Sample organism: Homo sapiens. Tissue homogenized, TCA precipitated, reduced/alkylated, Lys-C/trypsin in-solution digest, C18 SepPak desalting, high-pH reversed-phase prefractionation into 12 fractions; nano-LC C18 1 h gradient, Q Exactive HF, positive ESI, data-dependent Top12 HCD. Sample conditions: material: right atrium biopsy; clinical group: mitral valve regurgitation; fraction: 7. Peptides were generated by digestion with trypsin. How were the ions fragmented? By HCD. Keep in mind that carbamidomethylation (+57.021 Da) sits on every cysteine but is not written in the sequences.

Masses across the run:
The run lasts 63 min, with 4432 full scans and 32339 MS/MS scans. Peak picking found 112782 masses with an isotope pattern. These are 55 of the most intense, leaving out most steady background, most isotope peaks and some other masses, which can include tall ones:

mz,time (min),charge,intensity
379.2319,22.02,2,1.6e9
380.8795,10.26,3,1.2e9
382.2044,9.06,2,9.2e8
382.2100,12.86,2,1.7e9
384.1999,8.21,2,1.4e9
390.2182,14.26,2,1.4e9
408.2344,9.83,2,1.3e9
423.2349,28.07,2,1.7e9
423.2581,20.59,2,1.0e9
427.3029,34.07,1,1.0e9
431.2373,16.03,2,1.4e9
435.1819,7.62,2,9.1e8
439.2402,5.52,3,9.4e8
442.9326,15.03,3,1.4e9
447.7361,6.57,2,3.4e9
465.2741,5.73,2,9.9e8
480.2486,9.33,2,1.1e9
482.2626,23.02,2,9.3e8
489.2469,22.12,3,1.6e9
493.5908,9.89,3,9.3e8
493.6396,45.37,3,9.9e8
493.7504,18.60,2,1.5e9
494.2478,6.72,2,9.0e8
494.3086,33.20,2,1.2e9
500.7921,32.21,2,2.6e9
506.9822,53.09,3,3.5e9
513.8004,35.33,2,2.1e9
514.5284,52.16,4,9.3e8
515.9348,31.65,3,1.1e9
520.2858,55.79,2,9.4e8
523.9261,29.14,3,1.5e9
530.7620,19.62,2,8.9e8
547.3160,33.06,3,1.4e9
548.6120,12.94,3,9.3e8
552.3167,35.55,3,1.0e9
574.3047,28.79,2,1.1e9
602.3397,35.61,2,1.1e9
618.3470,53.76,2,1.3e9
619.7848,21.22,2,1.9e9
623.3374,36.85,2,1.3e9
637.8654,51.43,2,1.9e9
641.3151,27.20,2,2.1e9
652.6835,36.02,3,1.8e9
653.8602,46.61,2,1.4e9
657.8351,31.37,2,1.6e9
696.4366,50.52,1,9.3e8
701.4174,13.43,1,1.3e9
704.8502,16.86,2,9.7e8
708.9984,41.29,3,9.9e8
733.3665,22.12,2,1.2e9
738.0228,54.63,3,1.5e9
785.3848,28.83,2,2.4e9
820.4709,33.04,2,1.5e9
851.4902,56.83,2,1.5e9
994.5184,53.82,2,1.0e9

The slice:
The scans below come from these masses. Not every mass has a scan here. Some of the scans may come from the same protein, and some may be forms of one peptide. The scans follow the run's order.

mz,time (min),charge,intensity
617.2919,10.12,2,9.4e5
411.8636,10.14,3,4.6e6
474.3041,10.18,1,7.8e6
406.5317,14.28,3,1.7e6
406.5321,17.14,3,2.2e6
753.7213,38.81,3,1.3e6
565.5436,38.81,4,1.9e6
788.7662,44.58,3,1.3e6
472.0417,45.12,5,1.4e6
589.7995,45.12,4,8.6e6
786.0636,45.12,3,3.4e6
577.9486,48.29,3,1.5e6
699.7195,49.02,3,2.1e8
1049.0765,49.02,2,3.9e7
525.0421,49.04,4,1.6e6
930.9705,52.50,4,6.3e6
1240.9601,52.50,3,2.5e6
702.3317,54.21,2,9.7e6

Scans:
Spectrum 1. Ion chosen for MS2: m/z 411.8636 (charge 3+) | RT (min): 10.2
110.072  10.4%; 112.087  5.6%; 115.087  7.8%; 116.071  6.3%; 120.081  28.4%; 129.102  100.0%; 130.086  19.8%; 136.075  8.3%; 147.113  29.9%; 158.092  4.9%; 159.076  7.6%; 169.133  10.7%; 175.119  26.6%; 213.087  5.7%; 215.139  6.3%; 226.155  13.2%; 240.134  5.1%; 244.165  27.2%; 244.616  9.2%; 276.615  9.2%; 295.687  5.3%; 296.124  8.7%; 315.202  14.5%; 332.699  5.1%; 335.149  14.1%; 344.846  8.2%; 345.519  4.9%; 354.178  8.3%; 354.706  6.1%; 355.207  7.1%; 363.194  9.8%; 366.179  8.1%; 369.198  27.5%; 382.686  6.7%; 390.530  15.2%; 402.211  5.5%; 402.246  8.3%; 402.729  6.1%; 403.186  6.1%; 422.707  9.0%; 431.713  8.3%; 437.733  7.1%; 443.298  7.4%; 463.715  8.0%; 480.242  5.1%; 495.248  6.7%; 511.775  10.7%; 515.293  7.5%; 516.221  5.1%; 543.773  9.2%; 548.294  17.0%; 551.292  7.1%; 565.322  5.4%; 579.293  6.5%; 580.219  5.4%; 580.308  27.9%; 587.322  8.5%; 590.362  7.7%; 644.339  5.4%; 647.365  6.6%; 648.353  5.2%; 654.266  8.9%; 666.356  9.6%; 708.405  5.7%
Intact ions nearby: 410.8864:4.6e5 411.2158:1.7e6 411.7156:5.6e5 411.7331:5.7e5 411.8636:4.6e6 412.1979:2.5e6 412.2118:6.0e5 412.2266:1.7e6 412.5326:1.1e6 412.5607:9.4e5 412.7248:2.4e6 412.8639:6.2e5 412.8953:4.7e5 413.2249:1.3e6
Candidate: M[Oxidation]PDM[Oxidation]HFKAPK (99%)
From: Neuroblast differentiation-associated protein AHNAK (AHNAK, Q09666)
Ions assigned: y1 147.11; y2 244.17; y3 315.20; y4 443.30; y5 590.36; y5^2 295.69; y7^2 437.73; y8^2 495.25; y9^2 543.77; y1-H2O 129.10; y1-NH3 130.09; y2-H2O 226.16; y9-CH4SO^2 511.78; b3-CH4SO 296.12; b5-CH4SO 580.22; precursor-CH4SO^3 390.53; immonium H 110.07; immonium F 120.08

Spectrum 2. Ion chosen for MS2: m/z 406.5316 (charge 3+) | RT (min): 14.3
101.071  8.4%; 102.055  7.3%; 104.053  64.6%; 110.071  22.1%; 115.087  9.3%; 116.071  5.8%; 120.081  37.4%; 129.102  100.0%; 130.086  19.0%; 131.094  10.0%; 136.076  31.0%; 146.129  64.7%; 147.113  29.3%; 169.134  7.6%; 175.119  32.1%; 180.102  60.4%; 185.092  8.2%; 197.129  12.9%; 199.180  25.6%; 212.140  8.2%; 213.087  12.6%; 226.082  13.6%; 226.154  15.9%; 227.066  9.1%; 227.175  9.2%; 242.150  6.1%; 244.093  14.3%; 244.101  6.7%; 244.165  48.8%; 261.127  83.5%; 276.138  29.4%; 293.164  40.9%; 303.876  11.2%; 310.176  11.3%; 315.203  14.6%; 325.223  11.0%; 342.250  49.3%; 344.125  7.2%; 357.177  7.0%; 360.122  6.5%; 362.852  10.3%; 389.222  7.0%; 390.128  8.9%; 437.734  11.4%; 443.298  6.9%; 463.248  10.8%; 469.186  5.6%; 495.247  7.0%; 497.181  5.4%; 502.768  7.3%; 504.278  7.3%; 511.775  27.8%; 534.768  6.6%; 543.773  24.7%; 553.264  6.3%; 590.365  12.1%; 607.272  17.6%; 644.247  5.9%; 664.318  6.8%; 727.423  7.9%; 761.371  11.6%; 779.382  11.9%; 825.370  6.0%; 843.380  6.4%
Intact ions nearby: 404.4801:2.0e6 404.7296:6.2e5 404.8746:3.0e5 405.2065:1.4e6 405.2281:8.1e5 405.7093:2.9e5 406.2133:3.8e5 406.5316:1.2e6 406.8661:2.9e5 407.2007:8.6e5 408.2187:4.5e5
Compared with scan 1, this peptide measures about 16.00 Da lighter. The peaks in common include scan 1's y1, y2, y3, y4, y5, y7^2, y8^2 and y9^2.
Candidate: MPDM[Oxidation]HFKAPK (99%)
From: Neuroblast differentiation-associated protein AHNAK (AHNAK, Q09666)
Ions assigned: y1 147.11; y2 244.17; y3 315.20; y4 443.30; y5 590.37; y6 727.42; y7^2 437.73; y8^2 495.25; y9^2 543.77; y9^3 362.85; b3 344.13; y1-H2O 129.10; y1-NH3 130.09; y2-H2O 226.15; y8-CH4SO^2 463.25; y9-CH4SO^2 511.78; y9-H2O^2 534.77; internal-PDM[Oxidation] 360.12; internal-PDM[Oxidation]H 497.18; internal-PDM[Oxidation]HF 644.25; immonium M 104.05; immonium H 110.07; immonium F 120.08

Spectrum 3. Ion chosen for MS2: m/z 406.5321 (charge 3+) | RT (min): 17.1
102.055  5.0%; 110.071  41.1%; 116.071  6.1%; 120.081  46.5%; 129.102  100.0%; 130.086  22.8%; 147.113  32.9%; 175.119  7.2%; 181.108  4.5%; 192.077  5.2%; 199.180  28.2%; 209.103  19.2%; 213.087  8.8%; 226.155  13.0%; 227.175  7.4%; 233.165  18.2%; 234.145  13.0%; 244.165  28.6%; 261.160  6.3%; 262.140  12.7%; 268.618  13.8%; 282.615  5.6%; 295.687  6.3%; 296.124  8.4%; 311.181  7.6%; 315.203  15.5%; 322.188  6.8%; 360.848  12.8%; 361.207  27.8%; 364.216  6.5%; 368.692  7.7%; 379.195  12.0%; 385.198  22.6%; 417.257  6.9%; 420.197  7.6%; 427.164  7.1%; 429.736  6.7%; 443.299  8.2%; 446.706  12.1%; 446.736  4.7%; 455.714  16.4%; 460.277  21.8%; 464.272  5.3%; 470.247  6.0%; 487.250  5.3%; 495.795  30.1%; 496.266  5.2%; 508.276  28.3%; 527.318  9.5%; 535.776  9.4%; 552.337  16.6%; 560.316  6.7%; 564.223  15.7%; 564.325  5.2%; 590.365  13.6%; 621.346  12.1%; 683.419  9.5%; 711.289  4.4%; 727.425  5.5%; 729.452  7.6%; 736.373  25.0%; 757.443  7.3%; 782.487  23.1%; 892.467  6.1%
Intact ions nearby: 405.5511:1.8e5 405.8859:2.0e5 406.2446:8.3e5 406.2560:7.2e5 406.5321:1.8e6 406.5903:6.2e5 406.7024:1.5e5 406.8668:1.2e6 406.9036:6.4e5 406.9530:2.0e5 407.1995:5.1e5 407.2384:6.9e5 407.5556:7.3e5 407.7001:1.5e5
The same precursor as scan 2, but 3 min later. A modification may sit on another residue here, which would move the fragments between the two sites. Recurring here: that scan's y1, y2, y3, y4, y5 and y6.
Candidate: M[Oxidation]PDMHFKAPK (99%)
From: Neuroblast differentiation-associated protein AHNAK (AHNAK, Q09666)
Ions assigned: y1 147.11; y2 244.17; y3 315.20; y4 443.30; y5 590.37; y5^2 295.69; y6 727.43; y6^2 364.22; y7^2 429.74; y8^2 487.25; y9^2 535.78; y1-H2O 129.10; y1-NH3 130.09; y2-H2O 226.16; b3-CH4SO 296.12; b4-CH4SO 427.16; b5-CH4SO 564.22; b6-CH4SO 711.29; precursor-CH4SO^3 385.20; immonium H 110.07; immonium F 120.08

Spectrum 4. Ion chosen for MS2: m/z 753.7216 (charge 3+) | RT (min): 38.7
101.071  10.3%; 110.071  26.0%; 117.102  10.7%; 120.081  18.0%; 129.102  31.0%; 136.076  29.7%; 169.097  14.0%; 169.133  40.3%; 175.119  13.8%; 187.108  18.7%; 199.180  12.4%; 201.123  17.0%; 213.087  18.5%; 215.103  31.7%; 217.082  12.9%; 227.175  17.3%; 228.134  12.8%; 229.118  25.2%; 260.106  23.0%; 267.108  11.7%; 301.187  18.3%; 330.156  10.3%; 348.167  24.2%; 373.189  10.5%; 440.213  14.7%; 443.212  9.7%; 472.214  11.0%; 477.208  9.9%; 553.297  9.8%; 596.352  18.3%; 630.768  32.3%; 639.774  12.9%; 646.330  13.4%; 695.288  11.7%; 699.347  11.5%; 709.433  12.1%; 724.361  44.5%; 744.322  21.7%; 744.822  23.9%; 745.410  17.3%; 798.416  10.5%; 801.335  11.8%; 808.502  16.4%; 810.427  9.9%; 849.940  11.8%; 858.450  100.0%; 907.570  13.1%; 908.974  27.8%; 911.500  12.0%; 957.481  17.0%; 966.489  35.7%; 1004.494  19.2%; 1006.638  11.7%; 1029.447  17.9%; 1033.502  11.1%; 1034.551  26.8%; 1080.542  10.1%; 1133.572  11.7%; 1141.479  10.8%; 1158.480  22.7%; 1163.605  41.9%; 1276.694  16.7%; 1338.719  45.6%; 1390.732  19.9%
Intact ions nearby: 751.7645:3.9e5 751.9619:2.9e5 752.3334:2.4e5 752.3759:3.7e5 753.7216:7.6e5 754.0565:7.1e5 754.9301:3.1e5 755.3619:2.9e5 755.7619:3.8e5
Candidate: VDIDTPDINIEGSEGKFKGPK (99%)
From: Neuroblast differentiation-associated protein AHNAK (AHNAK, Q09666)
Ions assigned: y3 301.19; y10 1034.55; y11 1163.61; y12 1276.69; y13 1390.73; y16^2 858.45; y17^2 908.97; y18^2 966.49; y20^2 1080.54; b2 215.10; b4 443.21; y1-H2O 129.10; y16-NH3^2 849.94; y18-H2O^2 957.48; a2 187.11; internal-PDIN 440.21; internal-PDINI 553.30; immonium F 120.08

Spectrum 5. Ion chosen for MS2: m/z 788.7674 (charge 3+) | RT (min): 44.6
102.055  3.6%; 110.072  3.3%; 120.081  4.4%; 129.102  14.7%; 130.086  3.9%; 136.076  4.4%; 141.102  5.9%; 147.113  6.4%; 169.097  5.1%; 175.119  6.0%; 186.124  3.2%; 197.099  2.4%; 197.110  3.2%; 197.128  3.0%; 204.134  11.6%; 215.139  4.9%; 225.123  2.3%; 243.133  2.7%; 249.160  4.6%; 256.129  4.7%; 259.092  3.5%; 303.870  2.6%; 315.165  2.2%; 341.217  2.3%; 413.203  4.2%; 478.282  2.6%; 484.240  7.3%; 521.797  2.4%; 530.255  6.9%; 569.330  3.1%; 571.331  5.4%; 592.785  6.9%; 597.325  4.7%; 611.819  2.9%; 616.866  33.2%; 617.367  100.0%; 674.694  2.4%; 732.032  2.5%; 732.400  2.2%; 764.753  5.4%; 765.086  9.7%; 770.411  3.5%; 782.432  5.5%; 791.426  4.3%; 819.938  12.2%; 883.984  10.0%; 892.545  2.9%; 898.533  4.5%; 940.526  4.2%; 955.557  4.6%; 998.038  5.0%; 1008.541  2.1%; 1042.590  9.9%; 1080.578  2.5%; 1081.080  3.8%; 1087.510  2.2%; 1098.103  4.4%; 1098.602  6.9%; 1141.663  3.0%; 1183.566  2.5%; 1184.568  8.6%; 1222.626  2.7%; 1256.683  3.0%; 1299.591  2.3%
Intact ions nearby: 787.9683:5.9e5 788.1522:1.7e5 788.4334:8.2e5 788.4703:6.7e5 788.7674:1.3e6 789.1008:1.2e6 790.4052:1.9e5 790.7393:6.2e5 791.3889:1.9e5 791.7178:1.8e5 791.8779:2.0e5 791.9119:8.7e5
Candidate: APSLDIKGPEVDVSGPKLNIEGK via the M+1 peak (99%)
From: Neuroblast differentiation-associated protein AHNAK (AHNAK, Q09666)
Ions assigned: y1 147.11; y2 204.13; y8 898.53; y9 955.56; y9^2 478.28; y10 1042.59; y10^2 521.80; y11 1141.66; y11^2 571.33; y12 1256.68; y15^2 791.43; y16^2 819.94; y17^2 883.98; y18^2 940.53; y19^2 998.04; y21^2 1098.10; y21^3 732.40; y22^3 764.75; b2 169.10; b3 256.13; b5 484.24; b6 597.33; b8 782.43; b10 1008.54; b12 1222.63; b12^2 611.82; b21^2 1080.58; y1-H2O 129.10; y1-NH3 130.09; y2-H2O 186.12; y3-H2O 315.17; a2 141.10; a6 569.33; internal-LNI 341.22; internal-PSLD 413.20; immonium E 102.06; y22^3 isotope 765.09; b21^2 isotope 1081.08; y21^2 isotope 1098.60

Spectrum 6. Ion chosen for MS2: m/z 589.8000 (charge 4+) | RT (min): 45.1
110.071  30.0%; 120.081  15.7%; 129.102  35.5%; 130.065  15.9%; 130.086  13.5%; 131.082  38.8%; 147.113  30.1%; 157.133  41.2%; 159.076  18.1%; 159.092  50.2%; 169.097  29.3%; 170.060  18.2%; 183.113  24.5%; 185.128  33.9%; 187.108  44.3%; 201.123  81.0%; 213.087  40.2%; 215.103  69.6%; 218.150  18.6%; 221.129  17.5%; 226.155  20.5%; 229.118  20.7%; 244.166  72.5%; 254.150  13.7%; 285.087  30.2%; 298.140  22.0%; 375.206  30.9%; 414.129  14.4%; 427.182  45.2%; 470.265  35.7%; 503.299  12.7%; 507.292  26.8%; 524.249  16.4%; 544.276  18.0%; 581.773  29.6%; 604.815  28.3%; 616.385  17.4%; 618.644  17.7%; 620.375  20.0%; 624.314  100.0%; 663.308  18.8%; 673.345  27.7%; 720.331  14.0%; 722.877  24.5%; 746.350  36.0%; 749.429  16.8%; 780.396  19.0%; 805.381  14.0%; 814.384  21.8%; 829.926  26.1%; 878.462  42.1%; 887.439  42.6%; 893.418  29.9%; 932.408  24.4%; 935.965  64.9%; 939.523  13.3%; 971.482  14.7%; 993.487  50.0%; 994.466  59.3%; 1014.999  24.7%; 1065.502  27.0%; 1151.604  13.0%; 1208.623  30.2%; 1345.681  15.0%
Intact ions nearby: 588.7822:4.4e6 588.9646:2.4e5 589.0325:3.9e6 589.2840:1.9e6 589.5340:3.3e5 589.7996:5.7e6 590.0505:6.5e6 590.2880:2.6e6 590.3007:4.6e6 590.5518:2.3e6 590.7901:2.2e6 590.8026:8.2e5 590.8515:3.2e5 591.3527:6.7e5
Candidate: VDISAPDVDVHGPDWHLKMPK (99%)
From: Neuroblast differentiation-associated protein AHNAK (AHNAK, Q09666)
Ions assigned: y1 147.11; y2 244.17; y3 375.21; y4 503.30; y5 616.39; y7 939.52; y7^2 470.27; y9 1151.60; y10 1208.62; y10^2 604.82; y11 1345.68; y11^2 673.35; y12^2 722.88; y13^2 780.40; y14^2 829.93; y15^2 887.44; y16^2 935.97; y16^3 624.31; y17^2 971.48; y18^2 1015.00; b2 215.10; y1-H2O 129.10; y1-NH3 130.09; y2-H2O 226.16; b10-H2O 993.49; a2 187.11; internal-SA-CO 131.08; internal-SA 159.08; internal-AP 169.10; internal-IS-H2O 183.11; internal-IS 201.12; internal-PD 213.09; internal-DI 229.12; internal-PDVD 427.18; internal-PDVDVH 663.31; immonium H 110.07; immonium W 159.09

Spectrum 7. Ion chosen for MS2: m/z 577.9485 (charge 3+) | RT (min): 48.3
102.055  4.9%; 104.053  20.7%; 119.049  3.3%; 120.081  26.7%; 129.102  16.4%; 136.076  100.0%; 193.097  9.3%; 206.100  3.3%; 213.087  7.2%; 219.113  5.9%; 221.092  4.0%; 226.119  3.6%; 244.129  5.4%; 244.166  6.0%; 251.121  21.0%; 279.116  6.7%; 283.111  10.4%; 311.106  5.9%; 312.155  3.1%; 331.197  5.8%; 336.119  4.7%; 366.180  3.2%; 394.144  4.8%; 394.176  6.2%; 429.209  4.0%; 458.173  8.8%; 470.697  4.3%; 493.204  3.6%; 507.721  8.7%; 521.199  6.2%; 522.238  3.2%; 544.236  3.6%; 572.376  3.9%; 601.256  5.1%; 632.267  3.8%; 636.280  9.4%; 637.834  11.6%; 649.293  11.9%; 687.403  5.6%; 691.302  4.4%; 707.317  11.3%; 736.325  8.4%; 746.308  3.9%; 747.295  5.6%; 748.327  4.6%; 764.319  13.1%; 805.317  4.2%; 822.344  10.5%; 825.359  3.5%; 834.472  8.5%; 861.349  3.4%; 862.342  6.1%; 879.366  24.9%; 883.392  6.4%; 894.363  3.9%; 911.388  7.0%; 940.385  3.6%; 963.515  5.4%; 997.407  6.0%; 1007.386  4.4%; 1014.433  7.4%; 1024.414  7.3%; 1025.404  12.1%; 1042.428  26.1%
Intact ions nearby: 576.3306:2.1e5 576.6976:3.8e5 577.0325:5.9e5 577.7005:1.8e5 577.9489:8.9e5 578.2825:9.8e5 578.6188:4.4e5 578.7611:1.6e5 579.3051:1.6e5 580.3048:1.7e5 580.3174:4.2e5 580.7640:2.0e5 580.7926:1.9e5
Candidate: M[Oxidation]YFPDVEFDIKSPK (99%)
From: Neuroblast differentiation-associated protein AHNAK (AHNAK, Q09666)
Ions assigned: y2 244.17; y3 331.20; y5 572.38; y6 687.40; y7 834.47; y8 963.52; y11^2 637.83; b2 311.11; b3 458.17; y1-H2O 129.10; b3-CH4SO 394.18; b12-NH3^2 736.33; a2 283.11; internal-PDV 312.16; immonium E 102.06; immonium M 104.05; immonium F 120.08; immonium Y 136.08

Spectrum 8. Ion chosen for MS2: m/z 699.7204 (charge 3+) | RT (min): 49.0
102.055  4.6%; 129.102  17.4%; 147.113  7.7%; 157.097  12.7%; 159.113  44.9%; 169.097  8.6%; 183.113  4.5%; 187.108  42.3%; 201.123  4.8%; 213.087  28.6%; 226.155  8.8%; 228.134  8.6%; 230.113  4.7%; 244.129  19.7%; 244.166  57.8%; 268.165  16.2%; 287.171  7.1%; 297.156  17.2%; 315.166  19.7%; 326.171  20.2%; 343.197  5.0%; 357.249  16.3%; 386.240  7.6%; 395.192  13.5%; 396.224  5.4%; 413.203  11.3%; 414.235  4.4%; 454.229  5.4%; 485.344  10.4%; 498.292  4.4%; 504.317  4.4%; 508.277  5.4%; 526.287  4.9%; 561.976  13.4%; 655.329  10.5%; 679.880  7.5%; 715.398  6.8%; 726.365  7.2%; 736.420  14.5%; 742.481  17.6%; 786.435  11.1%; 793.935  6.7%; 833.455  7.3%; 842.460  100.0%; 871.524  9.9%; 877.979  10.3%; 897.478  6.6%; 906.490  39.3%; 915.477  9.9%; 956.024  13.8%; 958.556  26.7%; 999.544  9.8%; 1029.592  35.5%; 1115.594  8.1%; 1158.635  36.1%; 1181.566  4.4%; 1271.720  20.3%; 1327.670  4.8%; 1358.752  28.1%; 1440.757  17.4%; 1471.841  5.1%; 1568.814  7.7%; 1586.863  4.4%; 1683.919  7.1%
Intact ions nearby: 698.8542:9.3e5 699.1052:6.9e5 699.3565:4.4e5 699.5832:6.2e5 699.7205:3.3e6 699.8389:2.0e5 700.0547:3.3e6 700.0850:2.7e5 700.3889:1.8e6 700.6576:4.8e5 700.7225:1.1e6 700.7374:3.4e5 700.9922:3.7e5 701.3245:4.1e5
Candidate: VSVGAPDLSLEASEGSIKLPK (99%)
From: Neuroblast differentiation-associated protein AHNAK (AHNAK, Q09666)
Ions assigned: y1 147.11; y2 244.17; y3 357.25; y4 485.34; y7 742.48; y8 871.52; y9 958.56; y10 1029.59; y11 1158.64; y12 1271.72; y13 1358.75; y13^2 679.88; y14 1471.84; y14^2 736.42; y15 1586.86; y15^2 793.94; y16 1683.92; y16^2 842.46; y17^2 877.98; y18^2 906.49; y19^2 956.02; y20^2 999.54; b2 187.11; b4 343.20; b5 414.24; y1-H2O 129.10; y2-H2O 226.16; y16-H2O^2 833.46; y18-H2O^2 897.48; b2-H2O 169.10; b3-H2O 268.17; b5-H2O 396.22; a2 159.11; a5 386.24; internal-VG 157.10; internal-LS-H2O 183.11; internal-LS 201.12; internal-PD 213.09; internal-VGA 228.13; internal-SVG 244.13; internal-SVGA 315.17; internal-PDL 326.17; internal-PDLS 413.20; internal-PDLSL 526.29; internal-PDLSLE 655.33; immonium E 102.06

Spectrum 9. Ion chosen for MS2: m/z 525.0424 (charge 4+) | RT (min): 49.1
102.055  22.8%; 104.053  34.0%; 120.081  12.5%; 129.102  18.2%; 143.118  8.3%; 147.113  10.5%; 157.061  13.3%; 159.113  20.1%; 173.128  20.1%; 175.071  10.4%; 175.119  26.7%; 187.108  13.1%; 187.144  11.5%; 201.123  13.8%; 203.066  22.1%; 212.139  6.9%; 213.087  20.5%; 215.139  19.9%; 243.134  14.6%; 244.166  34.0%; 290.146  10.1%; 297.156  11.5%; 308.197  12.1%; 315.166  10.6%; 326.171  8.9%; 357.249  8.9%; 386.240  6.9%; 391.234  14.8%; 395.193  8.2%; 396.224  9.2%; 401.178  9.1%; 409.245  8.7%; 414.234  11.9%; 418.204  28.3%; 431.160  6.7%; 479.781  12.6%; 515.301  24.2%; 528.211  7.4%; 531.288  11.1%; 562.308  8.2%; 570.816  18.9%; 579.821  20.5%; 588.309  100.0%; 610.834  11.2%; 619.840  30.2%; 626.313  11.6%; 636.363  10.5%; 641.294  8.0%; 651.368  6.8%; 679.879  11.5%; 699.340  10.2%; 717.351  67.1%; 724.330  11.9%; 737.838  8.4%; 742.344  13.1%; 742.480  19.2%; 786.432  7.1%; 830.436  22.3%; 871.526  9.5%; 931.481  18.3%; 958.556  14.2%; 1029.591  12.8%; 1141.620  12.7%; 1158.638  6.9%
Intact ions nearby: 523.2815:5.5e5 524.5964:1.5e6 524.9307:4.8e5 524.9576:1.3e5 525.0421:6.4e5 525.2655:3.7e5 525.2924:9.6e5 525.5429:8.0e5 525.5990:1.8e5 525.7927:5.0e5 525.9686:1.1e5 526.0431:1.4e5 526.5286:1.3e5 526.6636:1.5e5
The same neutral mass as scan 8, at another charge and at about the same time. The peaks in common include that scan's y2, y3, y7, y8, y9, y10, y11 and y13^2.
Candidate: VSVGAPDLSLEASEGSIKLPK (99%)
From: Neuroblast differentiation-associated protein AHNAK (AHNAK, Q09666)
Ions assigned: y1 147.11; y2 244.17; y3 357.25; y7 742.48; y8 871.53; y9 958.56; y9^2 479.78; y10 1029.59; y10^2 515.30; y11 1158.64; y11^2 579.82; y12^2 636.36; y13^2 679.88; b2 187.11; b5 414.23; b7 626.31; y1-H2O 129.10; y11-H2O^2 570.82; b5-H2O 396.22; a2 159.11; a5 386.24; internal-SVGA 315.17; internal-PDL 326.17; immonium E 102.06

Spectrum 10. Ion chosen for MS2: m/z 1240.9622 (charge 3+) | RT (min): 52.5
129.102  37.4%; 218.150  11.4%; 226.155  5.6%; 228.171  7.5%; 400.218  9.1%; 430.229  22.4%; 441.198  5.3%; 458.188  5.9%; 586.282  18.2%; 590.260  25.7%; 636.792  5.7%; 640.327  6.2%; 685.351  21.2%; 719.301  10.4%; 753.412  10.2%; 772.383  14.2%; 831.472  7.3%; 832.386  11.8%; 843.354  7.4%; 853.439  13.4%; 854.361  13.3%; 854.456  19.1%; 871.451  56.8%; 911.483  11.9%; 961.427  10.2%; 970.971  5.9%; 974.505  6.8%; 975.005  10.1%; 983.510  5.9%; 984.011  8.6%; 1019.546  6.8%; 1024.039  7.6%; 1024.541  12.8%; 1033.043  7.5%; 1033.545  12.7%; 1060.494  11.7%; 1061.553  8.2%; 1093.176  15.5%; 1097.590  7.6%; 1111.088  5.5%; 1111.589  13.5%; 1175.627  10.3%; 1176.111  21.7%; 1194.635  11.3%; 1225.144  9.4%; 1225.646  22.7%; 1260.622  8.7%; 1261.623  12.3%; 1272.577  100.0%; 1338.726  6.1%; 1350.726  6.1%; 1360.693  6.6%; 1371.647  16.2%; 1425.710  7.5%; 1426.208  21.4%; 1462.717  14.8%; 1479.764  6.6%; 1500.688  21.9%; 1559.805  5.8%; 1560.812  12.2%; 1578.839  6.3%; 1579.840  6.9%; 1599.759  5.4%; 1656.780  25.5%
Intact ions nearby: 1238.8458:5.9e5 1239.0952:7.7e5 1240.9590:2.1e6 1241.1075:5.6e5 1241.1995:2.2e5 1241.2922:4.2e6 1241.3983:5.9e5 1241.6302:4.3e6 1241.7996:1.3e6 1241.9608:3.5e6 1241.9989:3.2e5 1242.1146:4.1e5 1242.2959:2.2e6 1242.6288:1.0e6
Candidate: VKGDADVSVPKLEGDLTGPSVGVEVPDVELECPDAK (99%)
From: Neuroblast differentiation-associated protein AHNAK (AHNAK, Q09666)
Ions assigned: y2 218.15; y4 430.23; y5 590.26; y6 719.30; y7 832.39; y8 961.43; y9 1060.49; y11 1272.58; y11^2 636.79; y12 1371.65; y13 1500.69; y14 1599.76; y15 1656.78; y27^2 1425.71; b2 228.17; b4 400.22; b6 586.28; b7 685.35; b8 772.38; b9 871.45; b13 1338.73; b20^2 983.51; b21^2 1033.04; b22^2 1061.55; b23^2 1111.09; b25^2 1225.14; y1-H2O 129.10; b9-H2O 853.44; b20-H2O^2 974.51; b20-NH3^2 975.01; b21-H2O^2 1024.04; internal-PK 226.16; internal-EVPD 441.20; internal-PKLEGD 640.33; b20^2 isotope 984.01; b21-H2O^2 isotope 1024.54; b21^2 isotope 1033.55; b23^2 isotope 1111.59; b25^2 isotope 1225.65; y27^2 isotope 1426.21

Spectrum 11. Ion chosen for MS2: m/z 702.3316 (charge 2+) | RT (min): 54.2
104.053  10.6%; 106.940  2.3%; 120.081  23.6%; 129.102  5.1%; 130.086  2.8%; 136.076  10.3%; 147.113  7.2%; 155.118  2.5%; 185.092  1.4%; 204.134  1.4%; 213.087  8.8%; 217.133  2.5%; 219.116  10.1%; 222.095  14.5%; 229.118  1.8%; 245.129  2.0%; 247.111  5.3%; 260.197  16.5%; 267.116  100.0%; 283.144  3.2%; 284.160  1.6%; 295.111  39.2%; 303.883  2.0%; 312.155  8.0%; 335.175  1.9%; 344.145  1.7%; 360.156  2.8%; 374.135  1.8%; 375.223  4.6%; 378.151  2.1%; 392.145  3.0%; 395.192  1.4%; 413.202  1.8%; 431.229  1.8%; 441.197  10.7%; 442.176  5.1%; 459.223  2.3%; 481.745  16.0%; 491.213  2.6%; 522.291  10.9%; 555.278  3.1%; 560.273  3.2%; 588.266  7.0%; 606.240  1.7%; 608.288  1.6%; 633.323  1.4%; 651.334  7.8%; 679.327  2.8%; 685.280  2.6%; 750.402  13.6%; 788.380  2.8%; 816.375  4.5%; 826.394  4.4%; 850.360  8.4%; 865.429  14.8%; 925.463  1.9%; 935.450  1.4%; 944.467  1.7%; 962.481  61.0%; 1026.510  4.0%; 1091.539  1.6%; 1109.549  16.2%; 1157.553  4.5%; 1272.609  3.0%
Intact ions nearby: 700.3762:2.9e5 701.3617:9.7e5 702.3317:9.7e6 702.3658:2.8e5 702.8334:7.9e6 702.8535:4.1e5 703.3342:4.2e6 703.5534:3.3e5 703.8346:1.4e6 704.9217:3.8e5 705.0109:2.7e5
Candidate: MYFPDVEFDIK (99%)
From: Neuroblast differentiation-associated protein AHNAK (AHNAK, Q09666)
Ions assigned: y1 147.11; y2 260.20; y3 375.22; y4 522.29; y5 651.33; y6 750.40; y7 865.43; y8 962.48; y8^2 481.75; y9 1109.55; y9^2 555.28; y10 1272.61; b2 295.11; b3 442.18; y1-H2O 129.10; y1-NH3 130.09; y5-H2O 633.32; y8-H2O 944.47; y9-H2O 1091.54; a2 267.12; internal-PD-CO 185.09; internal-PD 213.09; internal-FP-CO 217.13; internal-VE 229.12; internal-FP 245.13; internal-PDV 312.16; internal-DVE 344.15; internal-FPD 360.16; internal-EFD-H2O 374.14; internal-EFD 392.15; internal-PDVE 441.20; internal-FPDV 459.22; internal-DVEF 491.21; internal-PDVEF 588.27; immonium M 104.05; immonium F 120.08; immonium Y 136.08

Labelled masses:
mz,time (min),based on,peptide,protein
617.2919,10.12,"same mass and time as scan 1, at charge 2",M[Oxidation]PDM[Oxidation]HFKAPK,AHNAK
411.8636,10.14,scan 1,M[Oxidation]PDM[Oxidation]HFKAPK,AHNAK
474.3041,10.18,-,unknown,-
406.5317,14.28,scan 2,MPDM[Oxidation]HFKAPK,AHNAK
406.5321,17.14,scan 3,M[Oxidation]PDMHFKAPK,AHNAK
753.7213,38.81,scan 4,VDIDTPDINIEGSEGKFKGPK,AHNAK
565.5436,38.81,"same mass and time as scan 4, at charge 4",VDIDTPDINIEGSEGKFKGPK,AHNAK
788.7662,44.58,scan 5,APSLDIKGPEVDVSGPKLNIEGK via the M+1 peak,AHNAK
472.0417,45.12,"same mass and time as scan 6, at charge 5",VDISAPDVDVHGPDWHLKMPK,AHNAK
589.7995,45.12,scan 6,VDISAPDVDVHGPDWHLKMPK,AHNAK
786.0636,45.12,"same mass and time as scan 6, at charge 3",VDISAPDVDVHGPDWHLKMPK,AHNAK
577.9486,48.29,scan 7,M[Oxidation]YFPDVEFDIKSPK,AHNAK
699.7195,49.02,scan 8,VSVGAPDLSLEASEGSIKLPK,AHNAK
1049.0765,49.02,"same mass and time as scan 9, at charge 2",VSVGAPDLSLEASEGSIKLPK,AHNAK
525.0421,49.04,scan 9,VSVGAPDLSLEASEGSIKLPK,AHNAK
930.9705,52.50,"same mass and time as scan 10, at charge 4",VKGDADVSVPKLEGDLTGPSVGVEVPDVELECPDAK,AHNAK
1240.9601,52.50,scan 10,VKGDADVSVPKLEGDLTGPSVGVEVPDVELECPDAK,AHNAK
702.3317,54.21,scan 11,MYFPDVEFDIK,AHNAK

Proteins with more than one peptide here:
- Scans 1, 2, 3, 4, 5, 6, 7, 8, 9, 10 and 11: 8 peptides of Neuroblast differentiation-associated protein AHNAK (AHNAK, Q09666). These scans cover residues 1364-1384, 1869-1904, 1912-1921, 3324-3346, 3712-3732, 5088-5101 and 5385-5405 of its 5890 residues.